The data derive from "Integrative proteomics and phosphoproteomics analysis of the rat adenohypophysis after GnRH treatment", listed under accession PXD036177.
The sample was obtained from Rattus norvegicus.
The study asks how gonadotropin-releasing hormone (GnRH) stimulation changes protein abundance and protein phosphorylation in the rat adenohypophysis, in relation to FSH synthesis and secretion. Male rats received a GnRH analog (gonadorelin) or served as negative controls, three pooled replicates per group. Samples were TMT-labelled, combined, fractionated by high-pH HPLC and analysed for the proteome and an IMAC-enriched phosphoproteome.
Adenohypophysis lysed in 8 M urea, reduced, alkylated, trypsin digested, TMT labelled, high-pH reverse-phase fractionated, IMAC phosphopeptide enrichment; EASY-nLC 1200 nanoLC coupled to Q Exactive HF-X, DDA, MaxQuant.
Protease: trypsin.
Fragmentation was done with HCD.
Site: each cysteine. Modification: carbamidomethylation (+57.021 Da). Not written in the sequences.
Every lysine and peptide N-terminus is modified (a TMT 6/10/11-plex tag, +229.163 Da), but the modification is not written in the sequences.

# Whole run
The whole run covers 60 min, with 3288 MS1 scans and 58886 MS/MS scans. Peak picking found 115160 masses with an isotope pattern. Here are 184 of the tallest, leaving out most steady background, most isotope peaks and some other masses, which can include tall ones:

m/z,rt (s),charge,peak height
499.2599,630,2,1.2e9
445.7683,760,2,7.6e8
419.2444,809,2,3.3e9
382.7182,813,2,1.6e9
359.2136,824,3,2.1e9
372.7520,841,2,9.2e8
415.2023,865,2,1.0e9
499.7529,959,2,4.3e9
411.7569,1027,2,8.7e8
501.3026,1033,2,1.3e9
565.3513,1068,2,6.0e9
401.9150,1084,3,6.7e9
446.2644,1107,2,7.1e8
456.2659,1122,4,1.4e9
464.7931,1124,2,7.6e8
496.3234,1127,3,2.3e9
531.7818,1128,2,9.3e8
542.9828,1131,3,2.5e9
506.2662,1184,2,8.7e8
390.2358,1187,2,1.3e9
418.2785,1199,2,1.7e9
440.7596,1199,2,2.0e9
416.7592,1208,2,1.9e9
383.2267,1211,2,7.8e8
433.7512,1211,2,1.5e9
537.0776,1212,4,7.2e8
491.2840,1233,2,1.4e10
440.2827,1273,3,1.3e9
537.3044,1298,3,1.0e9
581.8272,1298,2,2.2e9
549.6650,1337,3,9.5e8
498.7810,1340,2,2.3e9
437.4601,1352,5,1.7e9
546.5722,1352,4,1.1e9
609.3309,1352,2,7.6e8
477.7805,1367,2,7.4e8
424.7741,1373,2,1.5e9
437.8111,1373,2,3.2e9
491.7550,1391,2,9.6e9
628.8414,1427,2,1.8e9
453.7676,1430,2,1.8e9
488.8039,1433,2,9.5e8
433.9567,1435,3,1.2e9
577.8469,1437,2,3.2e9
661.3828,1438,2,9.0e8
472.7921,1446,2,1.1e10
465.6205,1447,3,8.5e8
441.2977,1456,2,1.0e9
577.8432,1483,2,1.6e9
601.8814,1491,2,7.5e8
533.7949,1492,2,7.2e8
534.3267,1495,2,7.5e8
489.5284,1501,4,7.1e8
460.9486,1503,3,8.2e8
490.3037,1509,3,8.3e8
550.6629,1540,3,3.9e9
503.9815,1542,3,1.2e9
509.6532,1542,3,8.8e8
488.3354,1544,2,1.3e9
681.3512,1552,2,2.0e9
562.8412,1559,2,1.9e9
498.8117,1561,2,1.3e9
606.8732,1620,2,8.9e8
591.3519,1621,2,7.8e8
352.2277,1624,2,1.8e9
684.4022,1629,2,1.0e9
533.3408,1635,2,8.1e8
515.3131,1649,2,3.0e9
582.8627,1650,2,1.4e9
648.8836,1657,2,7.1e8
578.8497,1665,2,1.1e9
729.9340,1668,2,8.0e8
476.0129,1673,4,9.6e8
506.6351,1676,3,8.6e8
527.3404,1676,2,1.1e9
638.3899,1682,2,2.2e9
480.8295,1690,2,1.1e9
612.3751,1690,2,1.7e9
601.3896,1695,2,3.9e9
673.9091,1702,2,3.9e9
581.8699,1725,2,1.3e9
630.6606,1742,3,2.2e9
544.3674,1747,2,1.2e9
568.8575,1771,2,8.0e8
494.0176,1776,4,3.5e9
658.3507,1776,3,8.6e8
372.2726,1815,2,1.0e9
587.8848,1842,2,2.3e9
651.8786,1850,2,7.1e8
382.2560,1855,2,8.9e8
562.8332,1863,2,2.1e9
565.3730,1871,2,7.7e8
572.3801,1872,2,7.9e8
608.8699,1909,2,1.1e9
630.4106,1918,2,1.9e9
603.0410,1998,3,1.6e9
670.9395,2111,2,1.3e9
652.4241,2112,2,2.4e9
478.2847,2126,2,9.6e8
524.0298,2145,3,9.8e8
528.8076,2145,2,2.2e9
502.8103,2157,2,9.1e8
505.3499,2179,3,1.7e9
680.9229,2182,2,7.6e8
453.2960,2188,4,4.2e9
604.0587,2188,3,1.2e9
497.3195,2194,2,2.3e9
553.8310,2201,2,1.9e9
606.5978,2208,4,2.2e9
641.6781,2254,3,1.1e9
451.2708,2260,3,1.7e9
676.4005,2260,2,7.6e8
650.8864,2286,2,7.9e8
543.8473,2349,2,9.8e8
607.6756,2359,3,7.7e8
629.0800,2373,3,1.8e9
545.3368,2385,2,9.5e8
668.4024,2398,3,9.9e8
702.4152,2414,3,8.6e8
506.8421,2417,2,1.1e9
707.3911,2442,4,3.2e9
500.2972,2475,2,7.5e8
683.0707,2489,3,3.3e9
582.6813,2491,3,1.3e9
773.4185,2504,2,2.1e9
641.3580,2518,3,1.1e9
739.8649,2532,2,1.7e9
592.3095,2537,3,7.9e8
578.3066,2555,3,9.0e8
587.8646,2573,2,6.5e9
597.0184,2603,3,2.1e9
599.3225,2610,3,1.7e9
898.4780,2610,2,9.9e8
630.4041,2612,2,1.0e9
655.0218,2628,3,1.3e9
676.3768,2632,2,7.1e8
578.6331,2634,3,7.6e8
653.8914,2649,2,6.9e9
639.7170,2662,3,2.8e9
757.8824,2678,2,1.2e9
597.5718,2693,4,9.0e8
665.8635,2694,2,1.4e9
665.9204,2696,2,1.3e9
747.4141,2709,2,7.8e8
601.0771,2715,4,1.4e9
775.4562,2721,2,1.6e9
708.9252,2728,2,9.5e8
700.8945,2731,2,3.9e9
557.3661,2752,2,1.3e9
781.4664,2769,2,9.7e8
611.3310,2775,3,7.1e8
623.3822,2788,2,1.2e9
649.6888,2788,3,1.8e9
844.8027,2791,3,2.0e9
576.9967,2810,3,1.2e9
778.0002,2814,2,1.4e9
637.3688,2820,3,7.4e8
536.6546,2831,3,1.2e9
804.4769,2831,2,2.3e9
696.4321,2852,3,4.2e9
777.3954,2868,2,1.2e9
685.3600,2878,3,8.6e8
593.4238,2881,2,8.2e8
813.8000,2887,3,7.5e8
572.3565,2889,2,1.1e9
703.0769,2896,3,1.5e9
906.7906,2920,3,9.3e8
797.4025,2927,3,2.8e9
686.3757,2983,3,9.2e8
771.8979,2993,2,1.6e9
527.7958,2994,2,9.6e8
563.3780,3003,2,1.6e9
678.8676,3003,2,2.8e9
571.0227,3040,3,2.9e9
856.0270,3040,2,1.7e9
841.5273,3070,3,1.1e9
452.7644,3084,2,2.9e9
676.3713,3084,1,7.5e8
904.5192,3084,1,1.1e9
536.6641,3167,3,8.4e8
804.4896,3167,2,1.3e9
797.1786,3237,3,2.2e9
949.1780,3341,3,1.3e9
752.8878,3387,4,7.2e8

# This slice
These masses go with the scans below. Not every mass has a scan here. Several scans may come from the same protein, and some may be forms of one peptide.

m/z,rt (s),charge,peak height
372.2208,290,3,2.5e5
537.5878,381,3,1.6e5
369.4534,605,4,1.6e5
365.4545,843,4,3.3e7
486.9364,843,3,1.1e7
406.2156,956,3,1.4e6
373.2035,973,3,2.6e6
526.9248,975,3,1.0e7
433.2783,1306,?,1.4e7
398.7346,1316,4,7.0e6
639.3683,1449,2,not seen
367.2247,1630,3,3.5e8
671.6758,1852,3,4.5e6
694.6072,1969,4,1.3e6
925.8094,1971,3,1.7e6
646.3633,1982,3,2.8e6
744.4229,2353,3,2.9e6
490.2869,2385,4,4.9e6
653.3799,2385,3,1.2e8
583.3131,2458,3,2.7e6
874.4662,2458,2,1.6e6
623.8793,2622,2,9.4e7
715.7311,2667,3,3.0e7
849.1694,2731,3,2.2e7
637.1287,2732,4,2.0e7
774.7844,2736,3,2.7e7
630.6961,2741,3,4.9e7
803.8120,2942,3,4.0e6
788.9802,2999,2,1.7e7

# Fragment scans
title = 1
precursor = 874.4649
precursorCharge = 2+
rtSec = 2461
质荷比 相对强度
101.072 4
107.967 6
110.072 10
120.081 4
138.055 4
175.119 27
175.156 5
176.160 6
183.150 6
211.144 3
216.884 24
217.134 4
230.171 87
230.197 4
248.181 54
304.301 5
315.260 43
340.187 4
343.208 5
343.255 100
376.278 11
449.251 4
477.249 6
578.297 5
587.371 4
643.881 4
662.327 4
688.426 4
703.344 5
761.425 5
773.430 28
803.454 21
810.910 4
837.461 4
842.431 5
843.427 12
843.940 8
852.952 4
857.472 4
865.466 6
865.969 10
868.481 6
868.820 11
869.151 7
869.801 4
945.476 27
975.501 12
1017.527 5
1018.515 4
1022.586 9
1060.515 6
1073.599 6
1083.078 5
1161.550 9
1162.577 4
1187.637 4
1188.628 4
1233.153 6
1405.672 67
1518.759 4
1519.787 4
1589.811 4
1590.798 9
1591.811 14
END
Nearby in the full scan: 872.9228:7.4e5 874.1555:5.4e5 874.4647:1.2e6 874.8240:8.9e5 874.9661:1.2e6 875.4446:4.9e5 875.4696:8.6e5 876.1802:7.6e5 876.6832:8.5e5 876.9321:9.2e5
Annotated peaks: y1 +R = 175.119, y6 = 773.430, y8 +GD = 945.476, y9 +D = 1060.515, y10 +T = 1161.550, y12 +PF = 1405.672, y12²⁺ = 703.344, b1 +L = 343.255, b3 +PF = 587.371, b4 +T = 688.426, b5 +D = 803.454, b7 +GD = 975.501, a1 = 315.260, precursor-H2O²⁺ = 865.466, imm. Q = 101.072, imm. F = 120.081, tag ion = 230.171, precursor-H2O²⁺ iso1 = 865.969
Best match: LPFTDGDTQQLQR, probability 99%

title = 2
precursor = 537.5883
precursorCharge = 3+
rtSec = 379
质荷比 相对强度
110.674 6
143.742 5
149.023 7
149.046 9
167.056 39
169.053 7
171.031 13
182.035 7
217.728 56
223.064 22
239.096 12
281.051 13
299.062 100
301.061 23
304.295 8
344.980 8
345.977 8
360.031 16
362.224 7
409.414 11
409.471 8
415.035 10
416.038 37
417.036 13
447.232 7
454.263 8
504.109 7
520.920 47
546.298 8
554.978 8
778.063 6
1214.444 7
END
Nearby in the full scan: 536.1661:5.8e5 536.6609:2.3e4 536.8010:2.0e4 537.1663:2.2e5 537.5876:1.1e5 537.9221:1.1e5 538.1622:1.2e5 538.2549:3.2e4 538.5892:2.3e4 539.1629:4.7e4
Annotated peaks: y4 = 447.232, y5 +V = 546.298, b2 +SH = 454.263
Best match: SHSM(+15.99)ETM(+15.99)VGSQR, probability 90%

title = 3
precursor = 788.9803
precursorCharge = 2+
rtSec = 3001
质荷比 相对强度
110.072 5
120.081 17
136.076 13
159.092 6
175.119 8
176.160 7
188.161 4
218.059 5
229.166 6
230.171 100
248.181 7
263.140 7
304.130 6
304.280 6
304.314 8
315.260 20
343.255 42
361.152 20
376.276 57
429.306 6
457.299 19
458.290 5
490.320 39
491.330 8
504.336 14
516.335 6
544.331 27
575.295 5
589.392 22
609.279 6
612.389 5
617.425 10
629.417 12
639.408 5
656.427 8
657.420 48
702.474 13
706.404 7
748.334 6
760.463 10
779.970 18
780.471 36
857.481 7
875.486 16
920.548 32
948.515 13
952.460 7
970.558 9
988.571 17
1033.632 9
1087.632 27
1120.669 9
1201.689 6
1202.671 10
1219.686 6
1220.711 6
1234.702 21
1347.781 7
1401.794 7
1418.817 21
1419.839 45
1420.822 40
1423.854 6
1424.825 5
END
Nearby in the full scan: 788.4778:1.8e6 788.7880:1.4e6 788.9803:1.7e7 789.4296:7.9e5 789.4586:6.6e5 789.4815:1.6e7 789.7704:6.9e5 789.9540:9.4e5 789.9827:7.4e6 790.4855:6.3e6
Annotated peaks: y1 +K = 376.276, y2 +N = 490.320, y3 +V = 589.392, y4 +L = 702.474, y6 +MS = 920.548, y7 +L = 1033.632, y8 +S = 1120.669, y9 +N = 1234.702, b1 +L = 343.255, b2 +N = 457.299, b3 +S = 544.331, b4 +L = 657.420, b6 +MS = 875.486, b7 +L = 988.571, b8 +V = 1087.632, b9 +N = 1201.689, b4-H2O = 639.408, b6-H2O = 857.481, b7-H2O = 970.558, a1 = 315.260, a2 = 429.306, a3 = 516.335, a4 = 629.417, precursor-H2O²⁺ = 779.970, precursor-NH3²⁺ = 780.471, tag ion = 230.171
Best match: LNSLMSLVNK, probability 99%

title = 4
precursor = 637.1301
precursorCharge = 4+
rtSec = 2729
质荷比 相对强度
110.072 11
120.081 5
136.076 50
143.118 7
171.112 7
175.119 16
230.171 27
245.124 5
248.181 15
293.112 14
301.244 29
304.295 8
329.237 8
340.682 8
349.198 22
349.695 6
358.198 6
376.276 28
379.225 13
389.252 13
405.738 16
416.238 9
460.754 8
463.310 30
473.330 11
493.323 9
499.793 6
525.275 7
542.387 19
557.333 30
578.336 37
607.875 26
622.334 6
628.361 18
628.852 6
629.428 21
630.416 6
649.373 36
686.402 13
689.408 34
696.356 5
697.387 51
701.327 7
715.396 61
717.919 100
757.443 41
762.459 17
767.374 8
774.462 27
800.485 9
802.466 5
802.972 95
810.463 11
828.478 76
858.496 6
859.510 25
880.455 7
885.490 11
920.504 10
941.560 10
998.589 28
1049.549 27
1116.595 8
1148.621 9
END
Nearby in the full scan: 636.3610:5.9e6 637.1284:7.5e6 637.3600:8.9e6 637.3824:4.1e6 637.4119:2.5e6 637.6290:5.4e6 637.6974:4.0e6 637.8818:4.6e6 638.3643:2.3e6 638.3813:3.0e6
Annotated peaks: y1 +K = 376.276, y4 +PGV = 629.428, y7²⁺ +SLR = 493.323, y9²⁺ +TQ = 607.875, y10²⁺ +Y = 689.408, y11²⁺ +G = 717.919, y12²⁺ +L = 774.462, y13²⁺ +G = 802.972, y14²⁺ +I = 859.510, b1 +V = 329.237, b3 +NN = 557.333, b4 +A = 628.361, b5 +S = 715.396, b6 +L = 828.478, b7 +I = 941.560, b8 +G = 998.589, b5-H2O = 697.387, b6-H2O = 810.463, a1 = 301.244, a6 = 800.485, internal IG-CO = 143.118, internal IG = 171.112, imm. Y = 136.076, tag ion = 230.171
Best match: VNNASLIGLGYTQSLRPGVK, probability 99%
Likely co-fragmented peptide: QISQAYEVLADSK (3+, m/z 637.36): y2 = 463.310, y3 = 578.336, y4 = 649.373, b4 = 686.402, b5 = 757.443, y5 = 762.459, b6 = 920.504, b7 = 1049.549, b8 = 1148.621

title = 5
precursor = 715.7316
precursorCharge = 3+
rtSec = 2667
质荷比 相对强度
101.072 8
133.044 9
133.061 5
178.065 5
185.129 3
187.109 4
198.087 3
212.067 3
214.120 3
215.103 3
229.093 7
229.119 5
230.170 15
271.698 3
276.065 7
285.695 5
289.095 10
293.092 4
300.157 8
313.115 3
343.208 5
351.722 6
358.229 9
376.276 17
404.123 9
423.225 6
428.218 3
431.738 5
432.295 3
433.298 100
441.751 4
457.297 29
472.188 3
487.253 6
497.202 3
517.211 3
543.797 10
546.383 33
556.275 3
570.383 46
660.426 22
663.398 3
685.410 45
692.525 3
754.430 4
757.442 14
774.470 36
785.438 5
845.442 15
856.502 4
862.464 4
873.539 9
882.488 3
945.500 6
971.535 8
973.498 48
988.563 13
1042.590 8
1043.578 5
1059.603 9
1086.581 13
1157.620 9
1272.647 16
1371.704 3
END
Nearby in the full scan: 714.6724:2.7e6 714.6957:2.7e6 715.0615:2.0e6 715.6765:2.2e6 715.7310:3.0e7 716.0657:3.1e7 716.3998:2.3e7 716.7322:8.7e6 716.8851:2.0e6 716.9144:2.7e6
Annotated peaks: y1 +K = 376.276, y2 +G = 433.298, y3 +L = 546.383, y4 +N = 660.426, y5 +N = 774.470, y6 +V = 873.539, y7 +D = 988.563, y8 +A = 1059.603, b1 +Q = 358.229, b2 +V = 457.297, b3 +I = 570.383, b4 +D = 685.410, b5 +C = 845.442, b6 +Q = 973.498, b7 +L = 1086.581, b8 +A = 1157.620, b9 +D = 1272.647, b10 +V = 1371.704, y5-NH3 = 757.442, y6-NH3 = 856.502, y7-NH3 = 971.535, a6 = 945.500, internal LA = 185.129, internal DV-CO = 187.109, internal VN = 214.120, internal DV = 215.103, internal NN = 229.093, internal ID = 229.119, internal DC = 276.065, internal CQ = 289.095, internal LAD = 300.157, internal DCQ = 404.123, internal QLAD = 428.218, internal IDCQ = 517.211, imm. Q = 101.072, imm. C(cam) = 133.044, tag ion = 230.170
Best match: QVIDCQLADVNNLGK, probability 99%

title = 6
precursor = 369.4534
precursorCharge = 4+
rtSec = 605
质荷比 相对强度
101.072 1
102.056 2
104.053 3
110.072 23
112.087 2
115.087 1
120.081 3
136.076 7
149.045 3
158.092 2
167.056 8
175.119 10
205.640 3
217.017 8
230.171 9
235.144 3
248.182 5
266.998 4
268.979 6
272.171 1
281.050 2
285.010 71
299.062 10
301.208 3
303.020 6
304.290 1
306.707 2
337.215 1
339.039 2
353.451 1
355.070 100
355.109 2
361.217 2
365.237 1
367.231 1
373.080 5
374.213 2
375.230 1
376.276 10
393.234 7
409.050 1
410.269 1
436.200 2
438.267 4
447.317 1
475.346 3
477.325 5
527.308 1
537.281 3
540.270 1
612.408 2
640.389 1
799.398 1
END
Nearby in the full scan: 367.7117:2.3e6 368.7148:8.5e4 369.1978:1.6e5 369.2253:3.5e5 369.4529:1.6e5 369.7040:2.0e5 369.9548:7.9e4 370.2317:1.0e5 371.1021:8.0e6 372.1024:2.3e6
Annotated peaks: y1 +K = 376.276, y2 +V = 475.346, y3 +H = 612.408, y3²⁺ = 306.707, b1 +Y = 393.234, b2 +M(+15.99) = 540.270, b5-CH4SO = 799.398, a1 = 365.237, precursor-CH4SO⁴⁺ = 353.451, imm. E = 102.056, imm. M = 104.053, imm. H = 110.072, imm. Y = 136.076, tag ion = 230.171
Best match: YM(+15.99)EGHHVK, probability 99%

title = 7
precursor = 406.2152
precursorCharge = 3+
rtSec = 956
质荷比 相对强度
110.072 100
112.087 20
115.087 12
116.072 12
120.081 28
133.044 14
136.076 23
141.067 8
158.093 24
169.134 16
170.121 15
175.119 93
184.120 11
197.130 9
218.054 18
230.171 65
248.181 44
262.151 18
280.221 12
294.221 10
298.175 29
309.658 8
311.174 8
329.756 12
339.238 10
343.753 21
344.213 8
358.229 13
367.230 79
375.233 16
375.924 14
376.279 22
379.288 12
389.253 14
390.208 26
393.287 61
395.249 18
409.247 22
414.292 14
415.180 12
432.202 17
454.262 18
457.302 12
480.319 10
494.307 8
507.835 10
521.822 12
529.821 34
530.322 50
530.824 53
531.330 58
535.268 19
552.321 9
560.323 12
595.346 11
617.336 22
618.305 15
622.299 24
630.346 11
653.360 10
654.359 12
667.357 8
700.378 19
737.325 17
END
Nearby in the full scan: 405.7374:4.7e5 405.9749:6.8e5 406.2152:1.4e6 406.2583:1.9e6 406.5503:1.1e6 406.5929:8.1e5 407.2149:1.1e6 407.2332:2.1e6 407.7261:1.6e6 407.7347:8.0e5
Annotated peaks: y1 +R = 175.119, y2 +S = 262.151, y3 +L = 375.233, y4 +C = 535.268, y5 +S = 622.299, y6 +D = 737.325, b1 +H = 367.230, b1²⁺ = 184.120, b2 +L = 480.319, b3 +D = 595.346, b3²⁺ = 298.175, y1-NH3 = 158.093, a1 = 339.238, imm. H = 110.072, imm. R-NH3 = 112.087, imm. C(cam) = 133.044, tag ion = 230.171
Best match: HLDSCLSR, probability 99%

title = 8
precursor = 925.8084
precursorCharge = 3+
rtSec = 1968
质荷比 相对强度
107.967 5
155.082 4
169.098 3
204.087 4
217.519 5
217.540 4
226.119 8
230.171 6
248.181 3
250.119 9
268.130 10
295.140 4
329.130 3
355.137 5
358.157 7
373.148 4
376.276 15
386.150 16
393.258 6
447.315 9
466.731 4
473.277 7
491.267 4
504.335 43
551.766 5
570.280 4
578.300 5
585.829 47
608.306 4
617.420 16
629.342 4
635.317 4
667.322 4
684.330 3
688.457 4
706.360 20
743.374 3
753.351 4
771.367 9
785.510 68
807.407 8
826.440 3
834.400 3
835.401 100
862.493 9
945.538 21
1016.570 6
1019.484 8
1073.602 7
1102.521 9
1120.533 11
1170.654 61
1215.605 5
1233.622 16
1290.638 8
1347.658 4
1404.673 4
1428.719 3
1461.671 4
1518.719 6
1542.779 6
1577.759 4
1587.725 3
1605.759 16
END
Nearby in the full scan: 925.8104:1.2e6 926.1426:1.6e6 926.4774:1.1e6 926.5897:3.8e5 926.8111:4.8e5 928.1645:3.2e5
Annotated peaks: y1 +K = 376.276, y2 +A = 447.315, y3 +G = 504.335, y4 +L = 617.420, y5 +A = 688.457, y6 +P = 785.510, y6²⁺ = 393.258, y7 +C = 945.538, y7²⁺ = 473.277, y8 +A = 1016.570, y9 +G = 1073.602, y10 +P = 1170.654, y10²⁺ = 585.829, y11²⁺ +S = 629.342, y16 = 1542.779, b3 +SSS = 491.267, b4 +S = 578.300, b5 +G = 635.317, b6 +A = 706.360, b7 +E = 835.401, b9 +PS = 1019.484, b10 +T = 1120.533, b11 +L = 1233.622, b12 +G = 1290.638, b13 +G = 1347.658, b14 +G = 1404.673, b16 +GG = 1518.719, b17 +S = 1605.759, b10-H2O = 1102.521, b11-H2O = 1215.605, a7 = 807.407, a17 = 1577.759, internal PG = 155.082, internal PA = 169.098, internal PGA = 226.119, internal ACP = 329.130, internal PGAC = 386.150, tag ion = 230.171
Best match: SSSSGAEPSTLGGGGGSPGACPALGAK, probability 99%

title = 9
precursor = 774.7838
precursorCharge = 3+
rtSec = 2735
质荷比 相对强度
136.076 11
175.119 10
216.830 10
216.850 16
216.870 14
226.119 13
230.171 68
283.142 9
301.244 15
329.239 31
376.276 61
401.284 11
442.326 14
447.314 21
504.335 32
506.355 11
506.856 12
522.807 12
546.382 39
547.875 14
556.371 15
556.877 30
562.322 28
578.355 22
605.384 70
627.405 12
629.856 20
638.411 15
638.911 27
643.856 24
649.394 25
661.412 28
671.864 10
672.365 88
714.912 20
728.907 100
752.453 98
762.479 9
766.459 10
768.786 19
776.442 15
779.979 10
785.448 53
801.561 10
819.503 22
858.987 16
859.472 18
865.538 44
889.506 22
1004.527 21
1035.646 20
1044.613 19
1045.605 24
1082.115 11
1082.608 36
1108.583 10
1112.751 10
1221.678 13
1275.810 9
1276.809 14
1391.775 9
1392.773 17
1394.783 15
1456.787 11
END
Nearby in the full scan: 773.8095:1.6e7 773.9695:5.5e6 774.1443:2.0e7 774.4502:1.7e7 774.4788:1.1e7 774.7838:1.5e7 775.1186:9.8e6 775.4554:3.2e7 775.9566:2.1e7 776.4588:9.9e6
Annotated peaks: y1 +K = 376.276, y2 +Q = 504.335, y3 +T = 605.384, y4 +F = 752.453, y5 +I = 865.538, y7 +GL = 1035.646, b5²⁺ = 562.322, b6²⁺ +Y = 643.856, b7²⁺ +G = 672.365, b8²⁺ +L = 728.907, b9²⁺ +I = 785.448, b10²⁺ +F = 858.987, b9-H2O²⁺ = 776.442, imm. Y = 136.076, tag ion = 230.171
Best match: YKVCNYGLIFTQK at M+1, probability 99%

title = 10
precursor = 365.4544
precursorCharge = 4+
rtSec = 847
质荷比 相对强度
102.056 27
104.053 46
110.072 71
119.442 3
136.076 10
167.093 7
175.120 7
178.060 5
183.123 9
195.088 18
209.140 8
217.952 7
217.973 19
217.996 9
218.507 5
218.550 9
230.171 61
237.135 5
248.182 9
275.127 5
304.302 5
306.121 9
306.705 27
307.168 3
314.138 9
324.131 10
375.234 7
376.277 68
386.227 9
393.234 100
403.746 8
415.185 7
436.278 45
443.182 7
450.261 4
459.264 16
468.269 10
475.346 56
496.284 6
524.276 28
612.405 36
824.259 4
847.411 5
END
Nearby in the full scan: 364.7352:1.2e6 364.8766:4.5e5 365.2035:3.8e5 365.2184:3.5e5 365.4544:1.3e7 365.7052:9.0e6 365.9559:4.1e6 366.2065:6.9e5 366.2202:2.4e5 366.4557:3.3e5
Compared with scan 6, this peptide measures about 16.00 Da lighter. Shared peaks include scan 6's b1, y1, y2, y3 and y3²⁺. Shifted by that mass: scan 6's b2 to 524.276.
Annotated peaks: y1 +K = 376.277, y2 +V = 475.346, y3 +H = 612.405, y3²⁺ = 306.705, y4²⁺ +H = 375.234, y5²⁺ +G = 403.746, y6²⁺ +E = 468.269, b1 +Y = 393.234, b2 +M = 524.276, y6-H2O²⁺ = 459.264, a2 = 496.284, internal GH-CO = 167.093, internal GH = 195.088, internal HV-CO = 209.140, internal HV = 237.135, internal HH = 275.127, internal EGH-H2O = 306.121, internal EGH = 324.131, imm. E = 102.056, imm. M = 104.053, imm. H = 110.072, imm. Y = 136.076, tag ion = 230.171
Best match: YMEGHHVK, probability 99%

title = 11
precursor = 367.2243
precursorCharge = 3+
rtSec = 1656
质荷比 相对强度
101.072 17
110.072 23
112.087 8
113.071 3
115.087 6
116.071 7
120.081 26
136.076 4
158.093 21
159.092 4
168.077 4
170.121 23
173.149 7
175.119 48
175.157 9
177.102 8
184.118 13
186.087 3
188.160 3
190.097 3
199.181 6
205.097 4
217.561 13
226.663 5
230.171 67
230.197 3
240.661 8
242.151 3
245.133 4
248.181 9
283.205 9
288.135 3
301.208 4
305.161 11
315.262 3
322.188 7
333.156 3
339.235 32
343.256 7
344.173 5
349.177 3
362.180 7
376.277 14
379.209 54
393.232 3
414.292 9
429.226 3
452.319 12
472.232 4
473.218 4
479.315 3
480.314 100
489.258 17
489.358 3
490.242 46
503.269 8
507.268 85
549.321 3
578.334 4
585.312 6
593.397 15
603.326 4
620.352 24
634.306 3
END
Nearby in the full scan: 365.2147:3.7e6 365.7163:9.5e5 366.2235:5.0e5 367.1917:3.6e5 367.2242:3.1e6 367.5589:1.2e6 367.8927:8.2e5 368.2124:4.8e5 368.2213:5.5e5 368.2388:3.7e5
Annotated peaks: y1 +R = 175.119, y2 +F = 322.188, y3 +G = 379.209, y4 +Q = 507.268, y5 +L = 620.352, b1²⁺ +H = 184.118, b2 +L = 480.314, b2²⁺ = 240.661, b3 +L = 593.397, y1-NH3 = 158.093, y2-NH3 = 305.161, y3-NH3 = 362.180, y4-H2O = 489.258, y4-NH3 = 490.242, y5-NH3 = 603.326, a1 = 339.235, a2 = 452.319, internal GF-CO = 177.102, internal QG = 186.087, internal GF = 205.097, internal LQ = 242.151, internal QGF = 333.156, imm. Q = 101.072, imm. H = 110.072, imm. R-NH3 = 112.087, imm. F = 120.081, tag ion = 230.171
Best match: HLLQGFR, probability 99%

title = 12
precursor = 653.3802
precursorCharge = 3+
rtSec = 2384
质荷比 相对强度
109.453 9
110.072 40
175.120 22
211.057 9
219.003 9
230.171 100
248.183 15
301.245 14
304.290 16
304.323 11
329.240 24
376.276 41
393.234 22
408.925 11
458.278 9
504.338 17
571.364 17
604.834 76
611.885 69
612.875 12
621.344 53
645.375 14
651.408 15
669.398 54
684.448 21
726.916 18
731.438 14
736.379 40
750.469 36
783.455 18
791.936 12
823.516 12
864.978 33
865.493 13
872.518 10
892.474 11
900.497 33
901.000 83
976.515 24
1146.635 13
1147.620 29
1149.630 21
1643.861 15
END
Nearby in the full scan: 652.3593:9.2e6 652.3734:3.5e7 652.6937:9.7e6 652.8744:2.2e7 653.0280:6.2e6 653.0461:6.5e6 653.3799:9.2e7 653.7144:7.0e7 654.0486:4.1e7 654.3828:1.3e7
Annotated peaks: y1 +K = 376.276, y2 +Q = 504.338, y3 +F = 651.408, y4 +V = 750.469, y5 +D = 865.493, y6²⁺ +K = 611.885, y7²⁺ +D = 669.398, y8²⁺ +D = 726.916, y9²⁺ +I = 783.455, b1 +Y = 393.234, b3 +ID = 621.344, b4 +D = 736.379, b6²⁺ +KD = 604.834, b9²⁺ +VFQ = 791.936, tag ion = 230.171
Best match: YIDDKDVFQK, probability 99%

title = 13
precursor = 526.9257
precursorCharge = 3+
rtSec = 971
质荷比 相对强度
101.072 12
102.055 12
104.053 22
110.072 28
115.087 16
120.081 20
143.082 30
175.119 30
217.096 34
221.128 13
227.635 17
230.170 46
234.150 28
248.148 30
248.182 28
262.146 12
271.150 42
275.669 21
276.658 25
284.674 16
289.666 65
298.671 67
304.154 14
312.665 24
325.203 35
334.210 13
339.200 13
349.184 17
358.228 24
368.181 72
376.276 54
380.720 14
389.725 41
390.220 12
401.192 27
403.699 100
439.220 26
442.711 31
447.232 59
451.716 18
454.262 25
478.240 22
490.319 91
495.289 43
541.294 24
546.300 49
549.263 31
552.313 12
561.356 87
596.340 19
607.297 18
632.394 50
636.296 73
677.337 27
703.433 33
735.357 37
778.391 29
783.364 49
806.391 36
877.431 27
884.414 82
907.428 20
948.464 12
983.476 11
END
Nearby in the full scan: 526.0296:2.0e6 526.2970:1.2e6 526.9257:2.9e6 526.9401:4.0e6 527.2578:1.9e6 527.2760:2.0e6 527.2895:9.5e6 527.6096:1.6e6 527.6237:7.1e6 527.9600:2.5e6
Against scan 2, this peptide measures about 31.99 Da lighter. Shared peaks include scan 2's b2, y4 and y5.
Annotated peaks: y1 +R = 175.119, y4 +GSQ = 447.232, y5 +V = 546.300, y6 +M = 677.337, y7 +T = 778.391, y8 +E = 907.428, b2 +SH = 454.262, b2²⁺ = 227.635, b3 +S = 541.294, b3²⁺ = 271.150, b5²⁺ +ME = 401.192, b6²⁺ +T = 451.716, b3-H2O²⁺ = 262.146, b5-H2O = 783.364, b6-H2O = 884.414, b6-H2O²⁺ = 442.711, imm. Q = 101.072, imm. E = 102.055, imm. M = 104.053, imm. H = 110.072, tag ion = 230.170
Best match: SHSMETMVGSQR, probability 99%
Likely co-fragmented peptide: QHTVTFSAESSR (3+, m/z 526.94): y3 = 349.184, b2 = 495.289, y5 = 549.263, b3 = 596.340, y6 = 636.296, y9 = 983.476

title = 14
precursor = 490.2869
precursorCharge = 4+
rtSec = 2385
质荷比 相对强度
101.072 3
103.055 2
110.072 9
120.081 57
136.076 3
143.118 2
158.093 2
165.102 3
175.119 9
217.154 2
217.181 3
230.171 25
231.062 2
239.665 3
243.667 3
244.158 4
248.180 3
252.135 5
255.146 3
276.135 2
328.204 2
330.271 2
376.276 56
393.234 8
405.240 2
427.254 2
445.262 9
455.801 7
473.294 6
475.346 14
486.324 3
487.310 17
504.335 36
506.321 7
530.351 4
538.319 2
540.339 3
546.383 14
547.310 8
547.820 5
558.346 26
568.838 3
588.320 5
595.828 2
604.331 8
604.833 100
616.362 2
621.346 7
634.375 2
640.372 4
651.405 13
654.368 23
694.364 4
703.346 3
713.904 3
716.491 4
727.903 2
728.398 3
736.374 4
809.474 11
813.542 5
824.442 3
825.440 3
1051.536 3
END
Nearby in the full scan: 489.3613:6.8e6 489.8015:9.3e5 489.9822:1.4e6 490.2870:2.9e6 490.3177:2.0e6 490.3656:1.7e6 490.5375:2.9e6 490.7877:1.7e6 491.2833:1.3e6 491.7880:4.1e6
The same neutral mass as scan 12, at another charge and at about the same time. Recurring here: scan 12's b1, b3, b4, b6²⁺, y1, y2 and y3.
Annotated peaks: y1 +K = 376.276, y2 +Q = 504.335, y3 +F = 651.405, b1 +Y = 393.234, b2 +I = 506.321, b3 +D = 621.346, b4 +D = 736.374, b6²⁺ +KD = 604.833, b7²⁺ +V = 654.368, b8²⁺ +F = 727.903, y2-H2O = 486.324, y2-NH3 = 487.310, y2-NH3²⁺ = 244.158, y3-NH3 = 634.375, b5-H2O²⁺ = 538.319, b6-H2O²⁺ = 595.828, internal DD = 231.062, internal FQ = 276.135, internal DK = 473.294, internal DDK = 588.320, internal DDKD = 703.346, imm. Q = 101.072, imm. F = 120.081, imm. Y = 136.076, tag ion = 230.171
Best match: YIDDKDVFQK, probability 99%
Likely co-fragmented peptide: QSLPPGLAVK (3+, m/z 489.98): b2 = 445.262, y2 = 475.346, y3 = 546.383, b3 = 558.346, y5 = 716.491, b6 = 809.474, y6 = 813.542

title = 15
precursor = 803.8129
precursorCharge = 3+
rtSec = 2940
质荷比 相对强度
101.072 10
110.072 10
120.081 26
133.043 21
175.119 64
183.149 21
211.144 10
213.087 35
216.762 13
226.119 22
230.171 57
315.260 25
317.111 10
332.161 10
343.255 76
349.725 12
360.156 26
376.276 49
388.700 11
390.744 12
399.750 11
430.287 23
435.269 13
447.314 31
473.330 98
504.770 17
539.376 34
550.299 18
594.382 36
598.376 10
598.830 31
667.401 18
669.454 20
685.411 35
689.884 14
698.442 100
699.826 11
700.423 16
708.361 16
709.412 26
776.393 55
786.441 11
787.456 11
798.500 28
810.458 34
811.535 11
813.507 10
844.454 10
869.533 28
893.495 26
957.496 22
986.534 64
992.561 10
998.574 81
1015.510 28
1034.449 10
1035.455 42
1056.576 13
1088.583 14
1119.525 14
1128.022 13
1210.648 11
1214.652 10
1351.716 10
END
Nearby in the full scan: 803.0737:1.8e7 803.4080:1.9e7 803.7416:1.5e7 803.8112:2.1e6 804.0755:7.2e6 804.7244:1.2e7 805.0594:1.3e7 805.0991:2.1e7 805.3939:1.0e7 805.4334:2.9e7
Annotated peaks: y1 +K = 376.276, y2 +P = 473.330, y4 +PQ = 698.442, y4²⁺ = 349.725, y5 +L = 811.535, y9²⁺ = 598.376, b4 = 669.454, b6 +GS = 813.507, b9 +GEG = 1056.576, b11 +TG = 1214.652, imm. Q = 101.072, tag ion = 230.171
Best match: VVLQGSGEGTGLSALLPQPK, probability 90%

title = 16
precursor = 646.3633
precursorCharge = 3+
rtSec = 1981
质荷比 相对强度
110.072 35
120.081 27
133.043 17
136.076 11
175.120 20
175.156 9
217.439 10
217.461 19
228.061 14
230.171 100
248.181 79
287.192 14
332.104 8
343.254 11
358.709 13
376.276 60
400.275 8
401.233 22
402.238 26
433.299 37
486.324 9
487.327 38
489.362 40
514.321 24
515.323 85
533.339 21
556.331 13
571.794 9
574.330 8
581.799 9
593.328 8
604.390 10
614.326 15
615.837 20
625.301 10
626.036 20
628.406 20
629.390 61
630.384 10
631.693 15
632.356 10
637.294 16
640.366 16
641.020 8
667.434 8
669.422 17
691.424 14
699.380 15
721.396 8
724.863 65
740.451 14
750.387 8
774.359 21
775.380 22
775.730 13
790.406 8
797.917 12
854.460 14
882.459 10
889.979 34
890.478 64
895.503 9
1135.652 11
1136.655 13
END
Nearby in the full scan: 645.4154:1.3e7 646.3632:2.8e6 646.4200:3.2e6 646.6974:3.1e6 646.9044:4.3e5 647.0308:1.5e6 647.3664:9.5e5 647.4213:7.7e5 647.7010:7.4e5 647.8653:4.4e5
Annotated peaks: y1 +K = 376.276, y2 +I = 489.362, y3 +D = 604.390, y4 +S = 691.424, y6 +GF = 895.503, y12²⁺ = 797.917, b1 +L = 343.254, b2 +G = 400.275, b4²⁺ +CR = 358.709, b11²⁺ = 724.863, b4-NH3 = 699.380, precursor-H2O³⁺ = 640.366, imm. F = 120.081, imm. C(cam) = 133.043, tag ion = 230.171
Best match: LGCRPQTGFSDIK, probability 99%

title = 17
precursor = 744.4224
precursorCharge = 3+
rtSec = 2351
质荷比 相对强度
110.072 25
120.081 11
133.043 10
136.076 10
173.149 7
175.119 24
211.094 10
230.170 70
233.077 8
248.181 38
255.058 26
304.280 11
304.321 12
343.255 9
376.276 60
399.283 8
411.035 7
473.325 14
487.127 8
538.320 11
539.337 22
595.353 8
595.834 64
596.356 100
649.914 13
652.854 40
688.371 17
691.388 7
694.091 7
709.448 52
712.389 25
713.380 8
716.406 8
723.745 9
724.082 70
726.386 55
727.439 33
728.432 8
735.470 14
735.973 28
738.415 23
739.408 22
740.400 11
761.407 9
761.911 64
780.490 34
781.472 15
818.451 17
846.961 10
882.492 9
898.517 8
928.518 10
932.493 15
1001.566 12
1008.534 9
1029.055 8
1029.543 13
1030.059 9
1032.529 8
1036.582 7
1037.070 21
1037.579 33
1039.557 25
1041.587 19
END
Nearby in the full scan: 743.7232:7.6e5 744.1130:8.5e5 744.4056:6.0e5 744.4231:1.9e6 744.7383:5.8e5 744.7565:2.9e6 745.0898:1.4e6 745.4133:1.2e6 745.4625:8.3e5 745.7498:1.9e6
Annotated peaks: y1 +K = 376.276, y2 +Y = 539.337, y3 +G = 596.356, y4 +L = 709.448, y5 +A = 780.490, y7 +NF = 1041.587, b5²⁺ = 538.320, b6²⁺ +N(+0.98) = 595.834, b7²⁺ +N = 652.854, b8²⁺ +F = 726.386, b9²⁺ +A = 761.911, b10²⁺ +L = 818.451, b11²⁺ +G = 846.961, precursor-H2O³⁺ = 738.415, imm. F = 120.081, imm. C(cam) = 133.043, imm. Y = 136.076, tag ion = 230.170
Best match: SKLCQN(+0.98)NFALGYK, probability 95%

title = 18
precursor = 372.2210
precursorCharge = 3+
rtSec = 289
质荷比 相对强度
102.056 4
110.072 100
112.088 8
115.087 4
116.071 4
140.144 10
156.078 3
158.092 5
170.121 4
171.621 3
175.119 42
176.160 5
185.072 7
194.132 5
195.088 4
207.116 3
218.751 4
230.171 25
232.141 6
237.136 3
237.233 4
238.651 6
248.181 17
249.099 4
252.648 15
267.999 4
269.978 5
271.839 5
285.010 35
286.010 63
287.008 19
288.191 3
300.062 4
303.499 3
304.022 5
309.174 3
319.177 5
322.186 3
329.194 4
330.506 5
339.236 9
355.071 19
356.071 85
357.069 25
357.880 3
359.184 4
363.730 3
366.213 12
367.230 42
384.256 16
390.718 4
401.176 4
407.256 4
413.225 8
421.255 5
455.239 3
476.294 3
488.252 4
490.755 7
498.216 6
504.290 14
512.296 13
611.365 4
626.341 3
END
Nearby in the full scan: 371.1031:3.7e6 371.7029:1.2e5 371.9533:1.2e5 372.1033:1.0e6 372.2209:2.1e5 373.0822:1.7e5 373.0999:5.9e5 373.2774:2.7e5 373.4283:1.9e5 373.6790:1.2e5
Annotated peaks: y1 +R = 175.119, y3 +HT = 413.225, y3²⁺ = 207.116, y4 +V = 512.296, y5 +V = 611.365, b1 +H = 367.230, b2 +H = 504.290, b2²⁺ = 252.648, y1-NH3 = 158.092, a1 = 339.236, a2 = 476.294, precursor-H2O³⁺ = 366.213, imm. H = 110.072, imm. R-NH3 = 112.088, tag ion = 230.171
Best match: HHVVHTR, probability 95%

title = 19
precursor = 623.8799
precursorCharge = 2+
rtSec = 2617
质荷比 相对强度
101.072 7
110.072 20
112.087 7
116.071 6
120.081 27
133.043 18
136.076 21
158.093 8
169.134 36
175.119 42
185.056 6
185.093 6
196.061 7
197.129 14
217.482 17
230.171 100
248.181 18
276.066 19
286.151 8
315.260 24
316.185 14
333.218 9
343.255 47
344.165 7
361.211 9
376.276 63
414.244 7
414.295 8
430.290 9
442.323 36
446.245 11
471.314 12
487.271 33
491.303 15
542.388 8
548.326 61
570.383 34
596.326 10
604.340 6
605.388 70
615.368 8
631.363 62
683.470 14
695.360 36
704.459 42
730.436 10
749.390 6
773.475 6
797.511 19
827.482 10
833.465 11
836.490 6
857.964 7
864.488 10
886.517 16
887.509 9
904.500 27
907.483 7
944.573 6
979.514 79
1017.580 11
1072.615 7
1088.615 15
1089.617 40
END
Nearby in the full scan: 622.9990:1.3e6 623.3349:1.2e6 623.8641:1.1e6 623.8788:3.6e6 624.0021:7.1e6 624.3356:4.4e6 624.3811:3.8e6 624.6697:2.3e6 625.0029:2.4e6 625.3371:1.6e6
Annotated peaks: y1 +R = 175.119, y7 = 833.465, y8 +A = 904.500, b1 +L = 343.255, b2 +A = 414.295, b3 +G = 471.314, b4 +V = 570.383, b5 +I = 683.470, b6 +N = 797.511, b7 +F = 944.573, y1-NH3 = 158.093, y2-NH3 = 286.151, a1 = 315.260, a4 = 542.388, precursor-NH3²⁺ = 615.368, imm. Q = 101.072, imm. R-NH3 = 112.087, imm. F = 120.081, tag ion = 230.171
Best match: LAGVINFQR, probability 99%

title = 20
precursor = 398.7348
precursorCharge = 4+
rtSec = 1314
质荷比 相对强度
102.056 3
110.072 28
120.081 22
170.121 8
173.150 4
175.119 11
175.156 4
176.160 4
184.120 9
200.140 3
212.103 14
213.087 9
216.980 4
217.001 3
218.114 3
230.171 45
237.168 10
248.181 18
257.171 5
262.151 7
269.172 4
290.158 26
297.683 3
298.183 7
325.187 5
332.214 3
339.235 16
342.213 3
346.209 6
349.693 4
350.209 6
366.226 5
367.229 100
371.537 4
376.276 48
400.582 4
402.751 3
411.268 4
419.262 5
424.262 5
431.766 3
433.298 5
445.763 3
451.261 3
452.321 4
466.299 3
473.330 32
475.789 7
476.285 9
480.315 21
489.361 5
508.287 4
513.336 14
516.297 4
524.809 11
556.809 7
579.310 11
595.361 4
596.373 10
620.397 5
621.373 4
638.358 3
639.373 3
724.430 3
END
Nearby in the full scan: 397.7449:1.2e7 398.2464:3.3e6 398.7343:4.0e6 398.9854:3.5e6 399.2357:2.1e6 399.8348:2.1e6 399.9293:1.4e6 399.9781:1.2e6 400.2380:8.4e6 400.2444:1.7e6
Annotated peaks: y1 +K = 376.276, y2 +H = 513.336, y2²⁺ = 257.171, y5²⁺ +LQM(+15.99) = 451.261, y6²⁺ +N = 508.287, y7²⁺ +P = 556.809, b1 +H = 367.229, b1²⁺ = 184.120, b2 +L = 480.315, b4²⁺ +PN = 346.209, b5²⁺ +L = 402.751, y3-CH4SO = 596.373, y4-CH4SO = 724.430, y5-CH4SO²⁺ = 419.262, y6-CH4SO²⁺ = 476.285, y7-CH4SO²⁺ = 524.809, a1 = 339.235, a2 = 452.321, internal PN = 212.103, internal LPN = 325.187, imm. H = 110.072, tag ion = 230.171
Best match: HLPNLQM(+15.99)HK, probability 99%

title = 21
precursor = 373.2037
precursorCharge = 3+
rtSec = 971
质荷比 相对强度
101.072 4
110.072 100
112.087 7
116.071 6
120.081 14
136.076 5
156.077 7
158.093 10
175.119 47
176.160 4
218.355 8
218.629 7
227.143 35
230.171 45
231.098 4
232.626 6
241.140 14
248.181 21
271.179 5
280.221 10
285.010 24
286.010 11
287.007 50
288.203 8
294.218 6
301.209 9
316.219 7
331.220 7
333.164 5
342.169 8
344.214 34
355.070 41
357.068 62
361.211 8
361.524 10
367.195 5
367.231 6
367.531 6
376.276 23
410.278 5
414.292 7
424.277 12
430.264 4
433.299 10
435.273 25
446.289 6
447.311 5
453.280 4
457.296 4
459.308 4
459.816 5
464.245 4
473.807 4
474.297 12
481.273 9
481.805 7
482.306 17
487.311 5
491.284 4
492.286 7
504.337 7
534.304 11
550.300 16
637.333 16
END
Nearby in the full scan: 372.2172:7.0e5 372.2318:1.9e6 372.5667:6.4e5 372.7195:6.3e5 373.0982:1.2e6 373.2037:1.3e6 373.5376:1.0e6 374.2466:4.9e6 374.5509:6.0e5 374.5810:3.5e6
Annotated peaks: y1 +R = 175.119, y2 +L = 288.203, y3 +F = 435.273, y4 +D = 550.300, y5 +S = 637.333, b1 +N = 344.214, b2 +H = 481.273, b2²⁺ = 241.140, b4²⁺ +SD = 342.169, y1-NH3 = 158.093, y2-NH3 = 271.179, b2-NH3 = 464.245, b2-NH3²⁺ = 232.626, b4-H2O²⁺ = 333.164, a1 = 316.219, a2 = 453.280, precursor-NH3³⁺ = 367.531, imm. H = 110.072, imm. R-NH3 = 112.087, imm. F = 120.081, tag ion = 230.171
Best match: NHSDFLR, probability 99%

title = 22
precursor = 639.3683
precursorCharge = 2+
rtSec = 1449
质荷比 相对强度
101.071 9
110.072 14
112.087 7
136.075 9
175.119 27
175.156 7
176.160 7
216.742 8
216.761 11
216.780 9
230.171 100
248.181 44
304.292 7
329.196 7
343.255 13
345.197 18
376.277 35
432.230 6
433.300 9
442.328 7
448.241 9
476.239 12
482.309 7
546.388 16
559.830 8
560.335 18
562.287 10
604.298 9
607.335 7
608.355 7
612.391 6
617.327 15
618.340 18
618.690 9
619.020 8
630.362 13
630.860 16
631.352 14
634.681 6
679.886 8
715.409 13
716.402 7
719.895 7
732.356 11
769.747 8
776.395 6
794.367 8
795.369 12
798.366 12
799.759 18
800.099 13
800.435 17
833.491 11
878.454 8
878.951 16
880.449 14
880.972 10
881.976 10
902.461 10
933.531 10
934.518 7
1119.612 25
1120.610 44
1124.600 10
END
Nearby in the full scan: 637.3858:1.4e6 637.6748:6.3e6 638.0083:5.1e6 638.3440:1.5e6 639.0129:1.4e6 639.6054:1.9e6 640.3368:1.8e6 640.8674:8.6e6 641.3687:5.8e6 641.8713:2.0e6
Annotated peaks: y1 +K = 376.277, y3 +GL = 546.388, b1 +D = 345.197, b2 +M = 476.239, b3 +Q = 604.298, b4 +Q = 732.356, b6 +GL = 902.461, a2 = 448.241, precursor-H2O²⁺ = 630.362, precursor-NH3²⁺ = 630.860, imm. Q = 101.071, tag ion = 230.171
Best match: DMQQGLK, probability 98%

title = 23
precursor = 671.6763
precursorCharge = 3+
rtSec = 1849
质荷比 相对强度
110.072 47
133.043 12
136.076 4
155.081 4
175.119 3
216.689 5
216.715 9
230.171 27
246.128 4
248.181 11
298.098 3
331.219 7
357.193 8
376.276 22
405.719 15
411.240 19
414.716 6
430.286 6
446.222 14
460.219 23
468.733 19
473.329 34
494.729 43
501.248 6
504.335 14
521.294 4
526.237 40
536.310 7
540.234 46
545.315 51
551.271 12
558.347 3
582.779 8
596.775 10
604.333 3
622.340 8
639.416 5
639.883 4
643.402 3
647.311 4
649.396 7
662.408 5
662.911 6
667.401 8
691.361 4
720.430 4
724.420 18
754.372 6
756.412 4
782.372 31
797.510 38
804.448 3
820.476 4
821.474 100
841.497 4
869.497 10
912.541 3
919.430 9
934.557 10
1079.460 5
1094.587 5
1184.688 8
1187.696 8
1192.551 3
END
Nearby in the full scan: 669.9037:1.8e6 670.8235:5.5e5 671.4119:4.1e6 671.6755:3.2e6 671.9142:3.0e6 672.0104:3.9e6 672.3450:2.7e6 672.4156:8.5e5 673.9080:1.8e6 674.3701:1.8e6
Annotated peaks: y1 +K = 376.276, y2 +Q = 504.335, y3 +Y = 667.401, y4 +G = 724.420, y5 +P = 821.474, y5²⁺ = 411.240, y6 +L = 934.557, y7 +C = 1094.587, b3 +GSF = 521.294, b4 +T = 622.340, b5 +C = 782.372, b6 +H = 919.430, b6²⁺ = 460.219, b7 +C = 1079.460, b7²⁺ = 540.234, b8 +L = 1192.551, b8²⁺ = 596.775, y5-NH3 = 804.448, b4-H2O = 604.333, a5 = 754.372, internal PG = 155.081, internal CH = 298.098, imm. H = 110.072, imm. C(cam) = 133.043, imm. Y = 136.076, tag ion = 230.171
Best match: GSFTCHCLPGYQK, probability 99%
Likely co-fragmented peptide: TVDPNIPK (2+, m/z 671.41): b2 = 430.286, y2 = 473.329, b3 = 545.315, b5 = 756.412, y5 = 797.510, b6 = 869.497, y6 = 912.541

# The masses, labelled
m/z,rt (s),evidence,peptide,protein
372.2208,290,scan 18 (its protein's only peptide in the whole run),HHVVHTR,Znf865 (rests on one peptide)
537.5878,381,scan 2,SHSM(+15.99)ETM(+15.99)VGSQR,Rap1gap2
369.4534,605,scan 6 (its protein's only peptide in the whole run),YM(+15.99)EGHHVK,Timm50 (rests on one peptide)
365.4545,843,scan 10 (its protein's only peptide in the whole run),YMEGHHVK,Timm50 (rests on one peptide)
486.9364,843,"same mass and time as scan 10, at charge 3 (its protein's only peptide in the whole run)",YMEGHHVK,Timm50 (rests on one peptide)
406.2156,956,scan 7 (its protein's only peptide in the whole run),HLDSCLSR,Rad18 (rests on one peptide)
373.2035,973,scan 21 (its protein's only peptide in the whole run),NHSDFLR,Ildr1 (rests on one peptide)
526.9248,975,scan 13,SHSMETMVGSQR,Rap1gap2
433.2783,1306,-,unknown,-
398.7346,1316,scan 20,HLPNLQM(+15.99)HK,Tp53bp1
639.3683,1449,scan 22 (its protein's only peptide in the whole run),DMQQGLK,Tmcc2 (rests on one peptide)
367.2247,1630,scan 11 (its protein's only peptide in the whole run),HLLQGFR,Ahsg (rests on one peptide)
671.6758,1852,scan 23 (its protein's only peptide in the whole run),GSFTCHCLPGYQK,Efemp1 (rests on one peptide)
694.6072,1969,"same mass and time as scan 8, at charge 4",SSSSGAEPSTLGGGGGSPGACPALGAK,Rtn3 (or a close relative)
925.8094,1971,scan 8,SSSSGAEPSTLGGGGGSPGACPALGAK,Rtn3 (or a close relative)
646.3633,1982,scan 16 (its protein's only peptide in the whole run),LGCRPQTGFSDIK,Prkcz (rests on one peptide)
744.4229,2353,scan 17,SKLCQN(+0.98)NFALGYK,Vdac3
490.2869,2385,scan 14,YIDDKDVFQK,Cul2
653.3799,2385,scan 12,YIDDKDVFQK,Cul2
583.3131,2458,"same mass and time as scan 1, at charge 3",LPFTDGDTQQLQR,Rap1gap2
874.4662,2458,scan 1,LPFTDGDTQQLQR,Rap1gap2
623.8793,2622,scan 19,LAGVINFQR,Psmd12
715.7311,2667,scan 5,QVIDCQLADVNNLGK,Lap3
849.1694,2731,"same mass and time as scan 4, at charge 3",VNNASLIGLGYTQSLRPGVK,Vdac3
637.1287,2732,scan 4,VNNASLIGLGYTQSLRPGVK,Vdac3
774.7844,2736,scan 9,YKVCNYGLIFTQK at M+1,Vdac3
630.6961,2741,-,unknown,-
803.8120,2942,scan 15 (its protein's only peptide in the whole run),VVLQGSGEGTGLSALLPQPK,Prcc (rests on one peptide)
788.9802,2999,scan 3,LNSLMSLVNK,Psmd12

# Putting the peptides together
- Scans 1, 2 and 13: 2 peptides of RAP1 GTPase activating protein 2 (Rap1gap2, A0A8I6AMZ1). These scans cover residues 416-428 and 582-593 of its 808 residues.
- Scans 3 and 19: 2 peptides of 26S proteasome non-ATPase regulatory subunit 12 (Psmd12, Q5XIC6). These scans cover residues 409-417 and 432-441 of its 456 residues.
- Scans 4, 9 and 17: 3 peptides of Non-selective voltage-gated ion channel VDAC3 (Vdac3, Q9R1Z0). These scans cover residues 62-74, 162-174 and 237-256 of its 283 residues.